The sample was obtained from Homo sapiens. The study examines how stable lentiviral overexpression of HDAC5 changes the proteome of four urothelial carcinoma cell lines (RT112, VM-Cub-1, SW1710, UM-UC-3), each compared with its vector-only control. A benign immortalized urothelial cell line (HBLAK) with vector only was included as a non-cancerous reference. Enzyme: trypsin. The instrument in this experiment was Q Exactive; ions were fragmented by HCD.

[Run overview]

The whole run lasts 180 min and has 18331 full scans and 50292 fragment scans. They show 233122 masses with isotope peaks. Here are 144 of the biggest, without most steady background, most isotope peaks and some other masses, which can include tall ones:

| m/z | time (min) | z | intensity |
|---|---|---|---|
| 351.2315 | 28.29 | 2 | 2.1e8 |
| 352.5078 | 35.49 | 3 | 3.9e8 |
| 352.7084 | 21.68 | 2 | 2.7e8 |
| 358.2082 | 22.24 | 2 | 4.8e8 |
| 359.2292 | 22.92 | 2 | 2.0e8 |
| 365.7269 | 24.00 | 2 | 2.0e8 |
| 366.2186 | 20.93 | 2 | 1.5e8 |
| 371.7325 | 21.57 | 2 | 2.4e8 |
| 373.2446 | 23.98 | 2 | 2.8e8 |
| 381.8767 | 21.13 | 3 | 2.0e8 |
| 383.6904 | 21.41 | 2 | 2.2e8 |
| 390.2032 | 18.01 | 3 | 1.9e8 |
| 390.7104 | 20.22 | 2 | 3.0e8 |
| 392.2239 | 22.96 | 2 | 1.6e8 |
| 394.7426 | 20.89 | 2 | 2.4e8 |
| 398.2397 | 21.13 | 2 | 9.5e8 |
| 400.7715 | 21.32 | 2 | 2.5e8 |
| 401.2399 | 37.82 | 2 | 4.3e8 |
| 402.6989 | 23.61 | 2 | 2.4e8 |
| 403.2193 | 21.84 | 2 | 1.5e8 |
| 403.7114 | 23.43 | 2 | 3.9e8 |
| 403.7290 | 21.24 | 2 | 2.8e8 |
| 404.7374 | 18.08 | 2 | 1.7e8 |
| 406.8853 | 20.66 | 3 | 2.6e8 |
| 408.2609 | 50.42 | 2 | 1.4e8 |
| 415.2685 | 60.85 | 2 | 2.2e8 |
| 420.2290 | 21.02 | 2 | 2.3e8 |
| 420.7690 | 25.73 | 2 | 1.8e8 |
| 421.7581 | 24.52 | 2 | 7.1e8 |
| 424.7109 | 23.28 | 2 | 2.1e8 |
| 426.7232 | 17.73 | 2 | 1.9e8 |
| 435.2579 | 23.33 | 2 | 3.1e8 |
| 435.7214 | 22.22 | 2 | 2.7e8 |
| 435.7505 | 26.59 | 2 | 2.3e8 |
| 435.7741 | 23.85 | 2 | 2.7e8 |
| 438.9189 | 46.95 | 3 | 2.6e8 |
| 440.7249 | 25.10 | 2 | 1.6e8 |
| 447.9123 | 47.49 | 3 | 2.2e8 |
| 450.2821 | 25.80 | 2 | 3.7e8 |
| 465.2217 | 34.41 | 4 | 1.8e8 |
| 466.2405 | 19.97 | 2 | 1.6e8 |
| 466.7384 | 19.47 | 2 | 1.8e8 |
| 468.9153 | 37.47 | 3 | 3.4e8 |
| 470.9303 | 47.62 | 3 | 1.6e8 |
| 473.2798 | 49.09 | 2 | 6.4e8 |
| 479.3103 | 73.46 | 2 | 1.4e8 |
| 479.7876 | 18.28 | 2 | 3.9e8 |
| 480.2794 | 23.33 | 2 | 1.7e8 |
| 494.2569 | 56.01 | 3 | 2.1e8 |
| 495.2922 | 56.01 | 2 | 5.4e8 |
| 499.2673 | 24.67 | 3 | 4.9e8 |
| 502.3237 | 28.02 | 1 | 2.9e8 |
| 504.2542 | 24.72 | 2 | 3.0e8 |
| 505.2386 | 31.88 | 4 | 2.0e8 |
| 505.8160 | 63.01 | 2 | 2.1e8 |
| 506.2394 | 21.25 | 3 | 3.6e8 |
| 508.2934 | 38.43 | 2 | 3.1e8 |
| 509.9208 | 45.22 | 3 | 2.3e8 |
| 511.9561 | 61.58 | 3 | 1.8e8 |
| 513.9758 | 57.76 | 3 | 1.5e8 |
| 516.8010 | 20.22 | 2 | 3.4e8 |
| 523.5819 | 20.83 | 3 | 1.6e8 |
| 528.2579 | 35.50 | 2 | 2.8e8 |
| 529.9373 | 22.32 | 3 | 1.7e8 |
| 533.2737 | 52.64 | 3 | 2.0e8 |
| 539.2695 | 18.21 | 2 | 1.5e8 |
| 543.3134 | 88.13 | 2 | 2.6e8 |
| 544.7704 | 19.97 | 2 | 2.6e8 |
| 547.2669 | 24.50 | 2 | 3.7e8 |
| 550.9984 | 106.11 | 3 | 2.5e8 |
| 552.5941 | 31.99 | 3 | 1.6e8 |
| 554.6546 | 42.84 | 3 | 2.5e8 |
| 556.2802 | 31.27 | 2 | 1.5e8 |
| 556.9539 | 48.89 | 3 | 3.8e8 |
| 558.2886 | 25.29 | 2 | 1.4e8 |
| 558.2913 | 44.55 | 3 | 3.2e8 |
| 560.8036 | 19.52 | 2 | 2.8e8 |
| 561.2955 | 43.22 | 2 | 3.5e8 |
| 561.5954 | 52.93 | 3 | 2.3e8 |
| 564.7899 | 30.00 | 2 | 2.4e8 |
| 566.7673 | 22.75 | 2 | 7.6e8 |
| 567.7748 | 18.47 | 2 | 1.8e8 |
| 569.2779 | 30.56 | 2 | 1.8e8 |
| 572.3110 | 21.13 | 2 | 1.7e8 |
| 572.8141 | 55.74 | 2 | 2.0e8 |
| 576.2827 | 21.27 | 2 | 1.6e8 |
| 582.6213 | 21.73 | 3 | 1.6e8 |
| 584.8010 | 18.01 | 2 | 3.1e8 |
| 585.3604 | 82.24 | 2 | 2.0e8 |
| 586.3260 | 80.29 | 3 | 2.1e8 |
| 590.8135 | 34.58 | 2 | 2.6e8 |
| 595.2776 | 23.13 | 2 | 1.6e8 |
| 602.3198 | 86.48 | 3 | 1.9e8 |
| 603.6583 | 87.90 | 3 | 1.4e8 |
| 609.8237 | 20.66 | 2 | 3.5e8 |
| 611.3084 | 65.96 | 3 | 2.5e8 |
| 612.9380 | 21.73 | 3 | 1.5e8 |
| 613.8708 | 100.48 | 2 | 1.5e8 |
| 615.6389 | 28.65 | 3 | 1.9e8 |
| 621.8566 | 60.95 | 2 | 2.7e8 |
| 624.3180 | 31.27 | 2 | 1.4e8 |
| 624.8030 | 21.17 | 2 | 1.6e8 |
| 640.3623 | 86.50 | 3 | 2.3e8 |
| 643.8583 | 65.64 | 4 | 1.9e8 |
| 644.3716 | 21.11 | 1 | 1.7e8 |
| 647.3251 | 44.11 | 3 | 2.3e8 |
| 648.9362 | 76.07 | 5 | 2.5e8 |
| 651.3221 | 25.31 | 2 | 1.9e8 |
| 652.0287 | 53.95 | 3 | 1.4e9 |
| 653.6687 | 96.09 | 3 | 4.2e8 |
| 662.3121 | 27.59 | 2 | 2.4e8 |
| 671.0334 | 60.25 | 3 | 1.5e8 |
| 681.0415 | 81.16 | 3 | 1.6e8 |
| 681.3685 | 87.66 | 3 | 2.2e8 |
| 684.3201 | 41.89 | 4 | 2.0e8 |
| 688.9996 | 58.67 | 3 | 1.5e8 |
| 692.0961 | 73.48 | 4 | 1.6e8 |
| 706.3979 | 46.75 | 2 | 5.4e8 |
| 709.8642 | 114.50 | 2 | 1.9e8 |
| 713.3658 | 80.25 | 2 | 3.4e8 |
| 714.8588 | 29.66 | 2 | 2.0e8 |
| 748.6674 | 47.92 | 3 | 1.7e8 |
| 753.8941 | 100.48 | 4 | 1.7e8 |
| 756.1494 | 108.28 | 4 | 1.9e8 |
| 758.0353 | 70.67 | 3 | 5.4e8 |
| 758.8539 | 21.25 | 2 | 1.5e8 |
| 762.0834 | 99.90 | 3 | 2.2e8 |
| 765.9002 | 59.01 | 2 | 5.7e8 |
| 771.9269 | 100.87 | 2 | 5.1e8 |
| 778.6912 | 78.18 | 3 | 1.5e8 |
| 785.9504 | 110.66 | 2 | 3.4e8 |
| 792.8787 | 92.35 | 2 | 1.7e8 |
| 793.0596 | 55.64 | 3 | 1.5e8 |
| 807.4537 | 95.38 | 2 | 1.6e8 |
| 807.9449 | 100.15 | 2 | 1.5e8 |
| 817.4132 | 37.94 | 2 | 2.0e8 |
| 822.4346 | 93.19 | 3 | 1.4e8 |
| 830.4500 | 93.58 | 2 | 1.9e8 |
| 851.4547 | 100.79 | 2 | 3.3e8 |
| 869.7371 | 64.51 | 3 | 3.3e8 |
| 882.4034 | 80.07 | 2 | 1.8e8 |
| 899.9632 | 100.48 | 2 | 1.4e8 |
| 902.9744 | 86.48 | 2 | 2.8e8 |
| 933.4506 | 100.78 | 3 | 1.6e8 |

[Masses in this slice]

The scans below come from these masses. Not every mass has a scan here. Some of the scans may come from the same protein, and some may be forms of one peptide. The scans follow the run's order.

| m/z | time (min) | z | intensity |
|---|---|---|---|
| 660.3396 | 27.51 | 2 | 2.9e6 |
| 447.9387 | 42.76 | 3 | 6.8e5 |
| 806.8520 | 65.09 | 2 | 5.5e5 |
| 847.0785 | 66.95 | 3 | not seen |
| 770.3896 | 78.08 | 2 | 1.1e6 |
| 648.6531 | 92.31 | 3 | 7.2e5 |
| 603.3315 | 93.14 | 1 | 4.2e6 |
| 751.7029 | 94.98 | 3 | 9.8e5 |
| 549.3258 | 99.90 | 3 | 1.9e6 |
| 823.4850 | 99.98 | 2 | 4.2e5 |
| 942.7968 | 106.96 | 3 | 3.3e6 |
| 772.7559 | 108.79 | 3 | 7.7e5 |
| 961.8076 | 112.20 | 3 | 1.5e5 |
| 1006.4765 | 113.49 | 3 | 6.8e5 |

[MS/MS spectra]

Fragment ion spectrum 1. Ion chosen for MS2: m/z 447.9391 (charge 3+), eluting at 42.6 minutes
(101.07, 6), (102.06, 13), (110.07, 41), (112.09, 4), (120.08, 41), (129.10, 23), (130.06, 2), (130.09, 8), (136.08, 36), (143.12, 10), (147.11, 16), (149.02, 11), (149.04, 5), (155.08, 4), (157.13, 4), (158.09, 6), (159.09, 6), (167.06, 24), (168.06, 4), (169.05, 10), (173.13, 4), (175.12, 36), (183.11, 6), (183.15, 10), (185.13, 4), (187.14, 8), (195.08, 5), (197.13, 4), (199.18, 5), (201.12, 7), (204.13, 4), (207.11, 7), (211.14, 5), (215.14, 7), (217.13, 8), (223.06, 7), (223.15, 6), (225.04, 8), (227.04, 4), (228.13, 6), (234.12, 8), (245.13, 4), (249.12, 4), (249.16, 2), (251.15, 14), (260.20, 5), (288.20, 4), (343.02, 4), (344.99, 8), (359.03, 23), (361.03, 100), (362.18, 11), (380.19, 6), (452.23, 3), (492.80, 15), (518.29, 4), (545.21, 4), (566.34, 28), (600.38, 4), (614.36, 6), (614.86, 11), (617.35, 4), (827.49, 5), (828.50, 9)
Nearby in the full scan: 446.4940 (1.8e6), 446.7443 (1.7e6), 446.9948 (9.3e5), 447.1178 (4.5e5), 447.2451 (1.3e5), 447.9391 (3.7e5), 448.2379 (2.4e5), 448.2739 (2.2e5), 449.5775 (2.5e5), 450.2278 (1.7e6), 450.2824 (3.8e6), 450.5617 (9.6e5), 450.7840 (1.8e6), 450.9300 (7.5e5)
Candidate sequences:
* IPFTLRPQTLR | near certain, 99%
From: Intron Large complex component GCFC2 (GCFC2, P16383)
Fragment annotation: 101.07 is immonium Q; 112.09 is immonium R-17; 120.08 is immonium F; 158.09 is y1-17; 175.12 is y1; 183.15 is a2; 211.14 is b2; 288.20 is y2; 492.80 is y8(2+); 566.34 is y9(2+); 614.36 is y5; 614.86 is y10(2+)

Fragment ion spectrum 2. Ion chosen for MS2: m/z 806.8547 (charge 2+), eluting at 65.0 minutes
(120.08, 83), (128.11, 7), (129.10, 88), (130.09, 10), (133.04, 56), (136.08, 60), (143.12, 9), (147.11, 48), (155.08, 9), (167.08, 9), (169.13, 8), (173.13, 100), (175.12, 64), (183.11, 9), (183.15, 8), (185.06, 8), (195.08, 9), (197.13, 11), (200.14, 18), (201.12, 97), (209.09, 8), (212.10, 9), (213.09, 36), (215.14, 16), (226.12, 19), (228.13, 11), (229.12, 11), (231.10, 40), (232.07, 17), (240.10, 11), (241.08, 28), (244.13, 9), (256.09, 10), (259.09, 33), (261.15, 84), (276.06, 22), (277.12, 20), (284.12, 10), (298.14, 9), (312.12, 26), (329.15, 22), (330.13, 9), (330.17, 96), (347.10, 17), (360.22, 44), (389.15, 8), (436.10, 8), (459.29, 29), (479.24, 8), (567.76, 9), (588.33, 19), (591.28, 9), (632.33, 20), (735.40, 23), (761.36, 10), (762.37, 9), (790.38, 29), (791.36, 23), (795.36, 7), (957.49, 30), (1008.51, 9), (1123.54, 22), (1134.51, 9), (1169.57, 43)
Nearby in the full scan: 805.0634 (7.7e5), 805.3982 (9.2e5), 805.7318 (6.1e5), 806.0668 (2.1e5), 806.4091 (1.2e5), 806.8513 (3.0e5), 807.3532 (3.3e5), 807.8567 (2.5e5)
Candidate sequences:
* EEAC(+57.02)DC(+57.02)LFEVVNK | near certain, 99%
From: Exportin-T (XPOT, O43592)
Fragment annotation: 120.08 is immonium F; 129.10 is y1-18; 130.09 is y1-17; 133.04 is immonium C(cam); 147.11 is y1; 231.10 is a2; 241.08 is b2-18; 244.13 is y2-17; 259.09 is b2; 261.15 is y2; 312.12 is b3-18; 330.13 is b3; 347.10 is int AC(+57.02)D; 360.22 is y3; 389.15 is int DC(+57.02)L; 436.10 is int C(+57.02)DC(+57.02); 459.29 is y4; 588.33 is y5; 735.40 is y6; 1008.51 is y8; 1123.54 is y9

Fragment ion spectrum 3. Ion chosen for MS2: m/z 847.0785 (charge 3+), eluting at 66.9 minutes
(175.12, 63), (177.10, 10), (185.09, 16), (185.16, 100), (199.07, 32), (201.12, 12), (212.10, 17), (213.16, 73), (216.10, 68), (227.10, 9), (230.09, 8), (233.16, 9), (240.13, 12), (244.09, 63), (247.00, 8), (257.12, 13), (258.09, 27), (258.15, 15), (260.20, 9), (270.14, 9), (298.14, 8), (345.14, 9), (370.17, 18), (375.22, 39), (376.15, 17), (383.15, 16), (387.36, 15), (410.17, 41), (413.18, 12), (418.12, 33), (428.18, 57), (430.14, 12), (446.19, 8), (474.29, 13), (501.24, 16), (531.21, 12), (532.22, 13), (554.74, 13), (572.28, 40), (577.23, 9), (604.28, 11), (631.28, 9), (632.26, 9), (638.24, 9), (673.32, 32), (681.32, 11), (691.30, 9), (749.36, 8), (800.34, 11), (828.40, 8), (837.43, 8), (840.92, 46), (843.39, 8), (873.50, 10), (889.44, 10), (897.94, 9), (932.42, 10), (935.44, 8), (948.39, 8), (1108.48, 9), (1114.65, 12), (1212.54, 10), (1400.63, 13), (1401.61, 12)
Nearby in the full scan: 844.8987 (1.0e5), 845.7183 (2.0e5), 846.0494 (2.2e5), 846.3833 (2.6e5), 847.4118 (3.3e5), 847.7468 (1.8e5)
Candidate sequences:
* (+57.02)-GETTLWNPGC(+57.02)DHAGIATQVVVEK | long shot, 35%
* none of these | likely, 65%
From: Valine--tRNA ligase (VARS1, P26640), if the peptide is right
Fragment annotation: 216.10 is a2; 244.09 is b2; 258.15 is y2-18; 345.14 is b3; 375.22 is y3; 428.18 is b4-18; 446.19 is b4; 474.29 is y4; 840.92 is y16(2+); 873.50 is y8; 889.44 is y17-17(2+); 897.94 is y17(2+); 1114.65 is y11

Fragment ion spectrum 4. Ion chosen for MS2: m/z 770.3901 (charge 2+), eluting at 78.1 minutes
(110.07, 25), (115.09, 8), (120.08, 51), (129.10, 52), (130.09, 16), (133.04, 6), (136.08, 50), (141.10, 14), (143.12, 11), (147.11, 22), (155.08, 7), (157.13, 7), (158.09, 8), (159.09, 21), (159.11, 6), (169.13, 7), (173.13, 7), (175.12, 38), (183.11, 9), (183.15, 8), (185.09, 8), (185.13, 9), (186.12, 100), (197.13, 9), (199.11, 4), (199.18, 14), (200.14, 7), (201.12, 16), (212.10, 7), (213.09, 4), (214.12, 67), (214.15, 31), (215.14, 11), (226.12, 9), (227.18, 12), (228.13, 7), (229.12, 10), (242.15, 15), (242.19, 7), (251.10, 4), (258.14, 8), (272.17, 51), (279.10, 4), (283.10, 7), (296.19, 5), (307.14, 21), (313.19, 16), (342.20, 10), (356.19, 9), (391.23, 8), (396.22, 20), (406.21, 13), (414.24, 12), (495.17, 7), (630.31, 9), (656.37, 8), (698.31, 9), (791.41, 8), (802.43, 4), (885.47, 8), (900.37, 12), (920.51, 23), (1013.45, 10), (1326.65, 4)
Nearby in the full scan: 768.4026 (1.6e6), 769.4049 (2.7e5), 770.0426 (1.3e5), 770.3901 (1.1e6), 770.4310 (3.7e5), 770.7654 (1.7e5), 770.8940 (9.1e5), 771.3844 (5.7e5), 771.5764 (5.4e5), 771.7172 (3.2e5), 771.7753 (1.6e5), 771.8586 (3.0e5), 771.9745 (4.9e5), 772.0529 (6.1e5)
Candidate sequences:
* (+57.02)-GVVTLLSDYEVC(+57.02)K | likely, 70%
* none of these | long shot, 30%
From: mRNA turnover protein 4 homolog (MRTO4, Q9UKD2), if the peptide is right
Fragment annotation: 129.10 is y1-18; 130.09 is y1-17; 133.04 is immonium C(cam); 136.08 is immonium Y; 147.11 is y1; 186.12 is a2; 214.12 is b2; 307.14 is y2; 313.19 is b3; 396.22 is b4-18; 406.21 is y3; 414.24 is b4; 495.17 is int SDYE; 698.31 is y5; 900.37 is y7; 1013.45 is y8; 1326.65 is y11

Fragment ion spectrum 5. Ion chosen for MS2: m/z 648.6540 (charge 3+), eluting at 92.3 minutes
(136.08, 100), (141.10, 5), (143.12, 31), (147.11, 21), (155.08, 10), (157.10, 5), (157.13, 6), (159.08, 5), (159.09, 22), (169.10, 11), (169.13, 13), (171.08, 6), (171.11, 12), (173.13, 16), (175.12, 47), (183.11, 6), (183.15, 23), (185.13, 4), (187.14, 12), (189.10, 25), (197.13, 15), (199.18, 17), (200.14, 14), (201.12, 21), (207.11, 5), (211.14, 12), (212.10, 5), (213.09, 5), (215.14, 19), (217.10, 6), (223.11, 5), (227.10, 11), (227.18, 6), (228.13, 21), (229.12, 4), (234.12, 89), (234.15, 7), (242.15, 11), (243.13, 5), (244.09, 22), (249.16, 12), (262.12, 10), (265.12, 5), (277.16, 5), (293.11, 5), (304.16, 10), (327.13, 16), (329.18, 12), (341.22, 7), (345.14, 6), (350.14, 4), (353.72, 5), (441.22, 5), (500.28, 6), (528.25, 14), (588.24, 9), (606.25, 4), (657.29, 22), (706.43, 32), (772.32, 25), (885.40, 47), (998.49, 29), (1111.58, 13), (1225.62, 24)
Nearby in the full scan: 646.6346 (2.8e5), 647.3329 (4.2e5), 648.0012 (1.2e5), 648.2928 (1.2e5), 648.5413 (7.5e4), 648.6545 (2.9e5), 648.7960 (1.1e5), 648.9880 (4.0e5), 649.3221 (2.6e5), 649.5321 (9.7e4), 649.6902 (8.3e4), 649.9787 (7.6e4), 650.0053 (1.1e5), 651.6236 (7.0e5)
Candidate sequences:
* (+57.02)-GFDQTINLILDESHER | likely, 70%
* none of these | long shot, 30%
From: U6 snRNA-associated Sm-like protein LSm8 (LSM8, O95777), if the peptide is right
Fragment annotation: 175.12 is y1; 234.12 is a2; 262.12 is b2; 304.16 is y2; 327.13 is int DQT-18; 329.18 is int TIN; 341.22 is int INL; 345.14 is int DQT; 441.22 is y3; 528.25 is y4; 588.24 is b5-18; 606.25 is b5; 657.29 is y5; 772.32 is y6; 885.40 is y7; 998.49 is y8; 1111.58 is y9; 1225.62 is y10

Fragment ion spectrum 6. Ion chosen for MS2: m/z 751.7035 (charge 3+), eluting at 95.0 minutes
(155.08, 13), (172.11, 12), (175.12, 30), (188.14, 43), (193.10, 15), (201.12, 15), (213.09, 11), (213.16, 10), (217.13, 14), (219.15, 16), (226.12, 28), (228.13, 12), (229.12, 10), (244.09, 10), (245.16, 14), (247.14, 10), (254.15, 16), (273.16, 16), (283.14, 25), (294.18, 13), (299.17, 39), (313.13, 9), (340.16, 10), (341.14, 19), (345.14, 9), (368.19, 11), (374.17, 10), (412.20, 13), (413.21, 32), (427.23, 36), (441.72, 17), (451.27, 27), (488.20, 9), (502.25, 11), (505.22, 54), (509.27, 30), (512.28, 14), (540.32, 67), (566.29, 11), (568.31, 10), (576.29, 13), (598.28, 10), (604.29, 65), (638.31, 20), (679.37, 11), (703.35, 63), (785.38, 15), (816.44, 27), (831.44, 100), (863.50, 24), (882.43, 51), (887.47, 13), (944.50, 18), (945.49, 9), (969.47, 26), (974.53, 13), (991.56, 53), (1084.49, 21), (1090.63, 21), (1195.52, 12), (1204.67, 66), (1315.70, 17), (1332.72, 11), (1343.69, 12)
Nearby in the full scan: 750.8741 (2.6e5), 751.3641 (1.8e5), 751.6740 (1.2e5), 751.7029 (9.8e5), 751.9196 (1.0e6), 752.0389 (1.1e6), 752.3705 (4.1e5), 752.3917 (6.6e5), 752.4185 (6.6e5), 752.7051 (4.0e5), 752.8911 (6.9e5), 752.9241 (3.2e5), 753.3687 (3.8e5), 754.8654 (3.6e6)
Candidate sequences:
* (+57.02)-YFHVVIAGPQDSPFEGGTFK | toss-up, 60%
* YFH(+57.02)VVIAGPQDSPFEGGTFK | long shot, 10%
* none of these | long shot, 30%
Too few site-determining ions to place the modification firmly.
From: Ubiquitin-conjugating enzyme E2 N (UBE2N, P61088), if the peptide is right
Fragment annotation, assuming the first: 193.10 is a1; 226.12 is int AGP; 244.09 is int EGG; 294.18 is y2; 340.16 is a2; 341.14 is int PQD; 345.14 is int EGGT; 374.17 is int PFE; 441.72 is y8(2+); 505.22 is b3; 509.27 is y5; 576.29 is a4; 604.29 is b4; 638.31 is y6; 703.35 is b5; 785.38 is y7; 816.44 is b6; 882.43 is y8; 887.47 is b7; 944.50 is b8; 969.47 is y9; 1084.49 is y10; 1195.52 is y11-17

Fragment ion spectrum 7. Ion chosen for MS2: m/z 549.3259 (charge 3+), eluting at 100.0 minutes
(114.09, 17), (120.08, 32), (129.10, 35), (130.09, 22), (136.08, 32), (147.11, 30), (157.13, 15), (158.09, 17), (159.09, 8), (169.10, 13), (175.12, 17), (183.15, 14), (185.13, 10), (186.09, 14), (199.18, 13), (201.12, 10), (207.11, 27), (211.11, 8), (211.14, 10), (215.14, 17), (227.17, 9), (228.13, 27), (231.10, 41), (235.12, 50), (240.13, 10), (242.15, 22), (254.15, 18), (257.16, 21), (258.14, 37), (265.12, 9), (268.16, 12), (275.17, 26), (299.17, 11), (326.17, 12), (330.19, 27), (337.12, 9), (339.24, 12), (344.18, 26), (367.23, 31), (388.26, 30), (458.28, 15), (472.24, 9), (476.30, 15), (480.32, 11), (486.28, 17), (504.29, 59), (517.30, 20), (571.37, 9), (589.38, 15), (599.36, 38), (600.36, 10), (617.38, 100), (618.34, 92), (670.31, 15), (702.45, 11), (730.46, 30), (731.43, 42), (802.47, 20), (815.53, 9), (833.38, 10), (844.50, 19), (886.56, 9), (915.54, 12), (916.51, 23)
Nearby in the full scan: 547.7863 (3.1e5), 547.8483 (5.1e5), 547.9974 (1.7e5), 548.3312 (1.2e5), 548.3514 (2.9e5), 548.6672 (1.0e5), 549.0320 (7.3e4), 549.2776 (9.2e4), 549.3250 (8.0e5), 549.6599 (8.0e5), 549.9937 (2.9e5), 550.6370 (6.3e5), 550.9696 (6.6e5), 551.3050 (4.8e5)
Candidate sequences:
* HPIGVLLNAITELQK | near certain, 99%
From: Protein MEMO1 (MEMO1, Q9Y316)
Fragment annotation: 129.10 is y1-18; 130.09 is y1-17; 147.11 is y1; 157.13 is int AI-28; 158.09 is int NA-28; 183.15 is int PI-28; 185.13 is int AI; 186.09 is int NA; 199.18 is int LL-28; 211.14 is int PI; 215.14 is int IT; 227.17 is int LL; 228.13 is int LN; 231.10 is int TE; 235.12 is b2; 242.15 is int LQ; 257.16 is y2-18; 258.14 is y2-17; 268.16 is int PIG; 275.17 is y2; 299.17 is int LNA; 326.17 is int ITE-18; 330.19 is b3-18; 344.18 is int ITE; 367.23 is int PIGV; 388.26 is y3; 472.24 is int TELQ; 476.30 is a5; 480.32 is int PIGVL; 486.28 is b5-18; 504.29 is b5; 517.30 is y4; 589.38 is a6; 599.36 is b6-18; 617.38 is b6; 618.34 is y5; 730.46 is b7; 731.43 is y6; 802.47 is y7; 844.50 is b8; 915.54 is b9; 916.51 is y8

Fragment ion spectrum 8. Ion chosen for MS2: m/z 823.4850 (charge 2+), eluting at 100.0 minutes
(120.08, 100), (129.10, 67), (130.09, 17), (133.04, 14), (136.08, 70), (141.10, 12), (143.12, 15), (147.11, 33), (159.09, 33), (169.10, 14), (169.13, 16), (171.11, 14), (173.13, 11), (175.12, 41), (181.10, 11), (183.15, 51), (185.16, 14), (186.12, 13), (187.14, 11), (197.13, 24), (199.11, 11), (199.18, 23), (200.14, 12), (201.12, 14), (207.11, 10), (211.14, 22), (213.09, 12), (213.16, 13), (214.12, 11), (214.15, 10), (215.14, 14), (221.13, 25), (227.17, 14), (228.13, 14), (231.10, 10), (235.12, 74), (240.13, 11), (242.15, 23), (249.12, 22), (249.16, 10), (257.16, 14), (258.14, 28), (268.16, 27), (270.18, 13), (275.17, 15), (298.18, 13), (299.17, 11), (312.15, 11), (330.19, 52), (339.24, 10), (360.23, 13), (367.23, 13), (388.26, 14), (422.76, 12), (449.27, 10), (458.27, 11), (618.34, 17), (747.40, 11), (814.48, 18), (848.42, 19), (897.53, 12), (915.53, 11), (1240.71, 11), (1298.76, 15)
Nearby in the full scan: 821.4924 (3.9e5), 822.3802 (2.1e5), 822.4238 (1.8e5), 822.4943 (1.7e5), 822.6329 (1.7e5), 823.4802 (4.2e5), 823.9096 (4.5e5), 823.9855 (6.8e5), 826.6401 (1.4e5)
The same neutral mass as scan 7, at another charge and at about the same time. Shared peaks include that scan's b2, b9, y1, y2, y3 and y5.
Candidate sequences:
* HPIGVLLNAITELQK | near certain, 99%
From: Protein MEMO1 (MEMO1, Q9Y316)
Fragment annotation: 129.10 is y1-18; 130.09 is y1-17; 147.11 is y1; 235.12 is b2; 257.16 is y2-18; 258.14 is y2-17; 268.16 is int PIG; 270.18 is int IGV; 275.17 is y2; 299.17 is int LNA; 330.19 is b3-18; 367.23 is int PIGV; 388.26 is y3; 422.76 is b8(2+); 449.27 is b9-18(2+); 458.27 is b9(2+); 618.34 is y5; 814.48 is parent-18(2+); 897.53 is b9-18; 915.53 is b9; 1240.71 is b12-18; 1298.76 is y12

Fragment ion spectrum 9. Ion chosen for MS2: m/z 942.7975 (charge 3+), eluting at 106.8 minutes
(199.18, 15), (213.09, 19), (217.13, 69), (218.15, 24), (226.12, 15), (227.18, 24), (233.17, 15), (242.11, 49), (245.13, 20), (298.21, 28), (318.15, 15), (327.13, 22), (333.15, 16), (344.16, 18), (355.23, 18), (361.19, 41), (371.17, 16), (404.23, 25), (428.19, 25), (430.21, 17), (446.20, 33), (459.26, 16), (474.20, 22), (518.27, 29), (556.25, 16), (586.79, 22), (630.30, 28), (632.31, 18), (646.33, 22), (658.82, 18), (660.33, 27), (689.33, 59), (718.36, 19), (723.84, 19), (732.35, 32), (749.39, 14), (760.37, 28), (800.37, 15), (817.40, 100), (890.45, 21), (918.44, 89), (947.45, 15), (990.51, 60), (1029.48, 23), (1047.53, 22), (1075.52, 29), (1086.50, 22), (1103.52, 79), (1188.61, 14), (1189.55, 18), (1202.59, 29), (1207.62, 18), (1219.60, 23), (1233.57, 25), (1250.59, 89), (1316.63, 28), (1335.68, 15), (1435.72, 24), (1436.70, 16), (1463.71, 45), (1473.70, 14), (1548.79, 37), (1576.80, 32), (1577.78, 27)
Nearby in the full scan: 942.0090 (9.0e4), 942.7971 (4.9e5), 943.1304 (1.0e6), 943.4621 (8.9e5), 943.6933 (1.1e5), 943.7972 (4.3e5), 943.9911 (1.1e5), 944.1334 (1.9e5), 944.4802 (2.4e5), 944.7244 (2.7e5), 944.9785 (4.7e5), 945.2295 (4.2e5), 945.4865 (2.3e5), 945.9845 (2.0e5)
Candidate sequences:
* SGPFGQLFRPDNFIFGQTGAGNNWAK | near certain, 99%
From: Tubulin beta-6 chain (TUBB6, Q9BUF5)
Fragment annotation: 213.09 is int PD; 217.13 is int PF-28; 218.15 is y2; 242.11 is b3; 245.13 is int PF; 327.13 is int PDN; 333.15 is int FGQ; 344.16 is int GQTG; 371.17 is b4-18; 404.23 is y3; 428.19 is b5-18; 430.21 is int PFGQ; 446.20 is b5; 474.20 is int PDNF; 518.27 is y4; 556.25 is b6-18; 632.31 is y5; 658.82 is b12(2+); 689.33 is y6; 723.84 is b13-17(2+); 732.35 is b13(2+); 760.37 is y7; 800.37 is y8-17; 817.40 is y8; 918.44 is y9; 990.51 is b9; 1029.48 is y10-17; 1086.50 is y11-17; 1103.52 is y11; 1202.59 is b11; 1219.60 is y22(2+); 1233.57 is y12-17; 1250.59 is y12; 1316.63 is b12; 1435.72 is a13; 1463.71 is b13; 1548.79 is a14; 1576.80 is b14

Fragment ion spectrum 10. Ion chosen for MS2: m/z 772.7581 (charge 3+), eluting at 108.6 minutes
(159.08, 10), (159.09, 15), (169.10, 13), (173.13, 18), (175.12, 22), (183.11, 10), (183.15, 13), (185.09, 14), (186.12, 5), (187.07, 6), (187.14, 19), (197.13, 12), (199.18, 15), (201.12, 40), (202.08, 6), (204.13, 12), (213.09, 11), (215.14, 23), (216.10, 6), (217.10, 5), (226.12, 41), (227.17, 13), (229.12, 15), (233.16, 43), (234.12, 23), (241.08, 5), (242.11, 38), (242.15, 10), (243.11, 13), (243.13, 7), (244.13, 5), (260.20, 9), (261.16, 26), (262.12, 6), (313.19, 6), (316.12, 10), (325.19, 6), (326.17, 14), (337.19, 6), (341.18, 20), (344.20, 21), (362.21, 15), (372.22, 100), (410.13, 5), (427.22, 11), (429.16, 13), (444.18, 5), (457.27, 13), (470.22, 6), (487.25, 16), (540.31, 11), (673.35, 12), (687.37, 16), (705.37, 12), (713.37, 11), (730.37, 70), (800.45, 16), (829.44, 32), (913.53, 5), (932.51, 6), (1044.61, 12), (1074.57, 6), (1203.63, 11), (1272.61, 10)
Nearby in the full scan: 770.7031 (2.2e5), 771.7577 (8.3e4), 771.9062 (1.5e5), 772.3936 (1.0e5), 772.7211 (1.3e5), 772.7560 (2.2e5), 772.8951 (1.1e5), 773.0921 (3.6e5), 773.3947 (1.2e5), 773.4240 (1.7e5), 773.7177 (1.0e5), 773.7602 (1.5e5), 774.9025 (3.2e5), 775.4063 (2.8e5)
Candidate sequences:
* IFTLETILISNNQVGSVDPQK | very likely, 90%
From: Leucine-rich repeat-containing protein 40 (LRRC40, Q9H9A6)
Fragment annotation: 233.16 is a2; 244.13 is y4(2+); 261.16 is b2; 344.20 is b3-18; 362.21 is b3; 372.22 is y3; 444.18 is int SNNQ; 470.22 is y4-17; 487.25 is y4; 673.35 is y6; 687.37 is b6-18; 705.37 is b6; 730.37 is y7; 800.45 is b7-18; 829.44 is y8; 913.53 is b8-18; 1272.61 is y12

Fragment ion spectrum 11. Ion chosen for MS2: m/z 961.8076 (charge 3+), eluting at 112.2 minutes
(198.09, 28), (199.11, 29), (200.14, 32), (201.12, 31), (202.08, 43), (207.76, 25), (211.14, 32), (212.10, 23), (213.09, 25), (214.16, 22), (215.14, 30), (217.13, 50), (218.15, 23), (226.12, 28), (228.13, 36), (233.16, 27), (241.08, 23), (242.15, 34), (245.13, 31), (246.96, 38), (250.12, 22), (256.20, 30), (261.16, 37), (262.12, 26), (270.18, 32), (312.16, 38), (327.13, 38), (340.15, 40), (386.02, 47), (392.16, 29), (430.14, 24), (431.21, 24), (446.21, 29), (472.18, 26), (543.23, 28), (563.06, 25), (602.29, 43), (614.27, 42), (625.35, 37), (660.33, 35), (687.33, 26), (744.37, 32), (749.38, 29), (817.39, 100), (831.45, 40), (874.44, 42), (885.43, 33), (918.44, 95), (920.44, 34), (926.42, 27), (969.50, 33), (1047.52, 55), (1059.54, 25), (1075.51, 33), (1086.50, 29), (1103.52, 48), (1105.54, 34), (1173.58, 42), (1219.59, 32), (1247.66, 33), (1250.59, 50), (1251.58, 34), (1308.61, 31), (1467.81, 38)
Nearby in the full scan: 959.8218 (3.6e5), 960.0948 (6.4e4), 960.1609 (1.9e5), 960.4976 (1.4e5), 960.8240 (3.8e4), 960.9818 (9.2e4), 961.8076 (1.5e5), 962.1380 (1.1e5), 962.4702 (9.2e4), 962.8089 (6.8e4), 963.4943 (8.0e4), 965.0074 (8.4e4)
Candidate sequences:
* (+57.02)-SGPFGQLFRPDNFIFGQTGAGNNWAK | toss-up, 40%
* none of these | toss-up, 60%
From: Tubulin beta-6 chain (TUBB6, Q9BUF5), if the peptide is right
Fragment annotation: 200.14 is y2-18; 201.12 is y2-17; 202.08 is b2; 218.15 is y2; 327.13 is int PDN; 446.21 is b4; 687.33 is b12(2+); 744.37 is b7; 817.39 is y8; 918.44 is y9; 1047.52 is b9; 1086.50 is y11-17; 1103.52 is y11; 1219.59 is y22(2+); 1250.59 is y12

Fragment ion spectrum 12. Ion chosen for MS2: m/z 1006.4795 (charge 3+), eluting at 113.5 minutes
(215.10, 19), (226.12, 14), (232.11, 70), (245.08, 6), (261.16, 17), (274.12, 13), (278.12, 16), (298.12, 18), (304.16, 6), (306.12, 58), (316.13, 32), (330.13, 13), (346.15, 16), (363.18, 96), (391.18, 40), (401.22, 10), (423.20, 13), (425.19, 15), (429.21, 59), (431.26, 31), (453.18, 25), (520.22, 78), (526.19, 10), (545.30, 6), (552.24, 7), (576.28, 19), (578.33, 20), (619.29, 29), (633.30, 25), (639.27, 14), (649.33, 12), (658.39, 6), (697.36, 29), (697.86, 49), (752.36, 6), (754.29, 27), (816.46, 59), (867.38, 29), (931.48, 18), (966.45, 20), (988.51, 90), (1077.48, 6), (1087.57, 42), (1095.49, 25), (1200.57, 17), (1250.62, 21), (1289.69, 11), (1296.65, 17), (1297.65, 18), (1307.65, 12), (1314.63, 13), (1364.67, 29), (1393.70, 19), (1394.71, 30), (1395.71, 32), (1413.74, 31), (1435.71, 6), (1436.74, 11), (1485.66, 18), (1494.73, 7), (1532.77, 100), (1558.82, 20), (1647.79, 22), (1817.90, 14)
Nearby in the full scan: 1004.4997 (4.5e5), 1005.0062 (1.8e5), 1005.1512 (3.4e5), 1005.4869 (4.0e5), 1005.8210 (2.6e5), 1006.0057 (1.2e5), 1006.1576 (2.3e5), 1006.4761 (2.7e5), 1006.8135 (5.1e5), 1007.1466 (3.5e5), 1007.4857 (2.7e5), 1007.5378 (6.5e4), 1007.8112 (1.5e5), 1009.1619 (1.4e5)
Candidate sequences:
* (+57.02)-FWEVISDEHGIDPAGGYVGDSALQLER | likely, 75%
* none of these | long shot, 25%
From: Tubulin beta-6 chain (TUBB6, Q9BUF5), if the peptide is right
Fragment annotation: 226.12 is int PAG; 245.08 is int DE; 298.12 is int WE-18; 304.16 is y2; 316.13 is int WE; 363.18 is a2; 391.18 is b2; 423.20 is int HGID; 520.22 is b3; 545.30 is y4; 619.29 is b4; 658.39 is y5; 816.46 is y7; 931.48 is y8; 988.51 is y9; 1087.57 is y10; 1250.62 is y11; 1307.65 is y12; 1364.67 is y13; 1435.71 is y14; 1485.66 is b12; 1532.77 is y15; 1647.79 is y16; 1817.90 is y18

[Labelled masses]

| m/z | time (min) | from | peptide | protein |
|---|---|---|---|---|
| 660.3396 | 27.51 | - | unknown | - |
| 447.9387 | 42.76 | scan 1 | IPFTLRPQTLR | GCFC2 |
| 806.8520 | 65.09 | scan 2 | EEAC(+57.02)DC(+57.02)LFEVVNK | XPOT |
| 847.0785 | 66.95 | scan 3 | (+57.02)-GETTLWNPGC(+57.02)DHAGIATQVVVEK (only a guess) | VARS1, if the peptide is right |
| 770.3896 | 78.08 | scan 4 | (+57.02)-GVVTLLSDYEVC(+57.02)K (uncertain) | MRTO4, if the peptide is right |
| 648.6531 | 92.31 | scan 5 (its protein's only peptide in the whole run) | (+57.02)-GFDQTINLILDESHER (uncertain) | LSM8, if the peptide is right (rests on one peptide) |
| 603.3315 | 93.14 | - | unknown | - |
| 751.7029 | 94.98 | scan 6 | (+57.02)-YFHVVIAGPQDSPFEGGTFK (uncertain) | UBE2N, if the peptide is right |
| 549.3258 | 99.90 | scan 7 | HPIGVLLNAITELQK | MEMO1 |
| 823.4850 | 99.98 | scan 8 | HPIGVLLNAITELQK | MEMO1 |
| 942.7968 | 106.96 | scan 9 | SGPFGQLFRPDNFIFGQTGAGNNWAK | TUBB6 |
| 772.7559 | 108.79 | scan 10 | IFTLETILISNNQVGSVDPQK | LRRC40 |
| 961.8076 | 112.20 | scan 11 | (+57.02)-SGPFGQLFRPDNFIFGQTGAGNNWAK (only a guess) | TUBB6, if the peptide is right |
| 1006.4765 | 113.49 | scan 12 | (+57.02)-FWEVISDEHGIDPAGGYVGDSALQLER (uncertain) | TUBB6, if the peptide is right |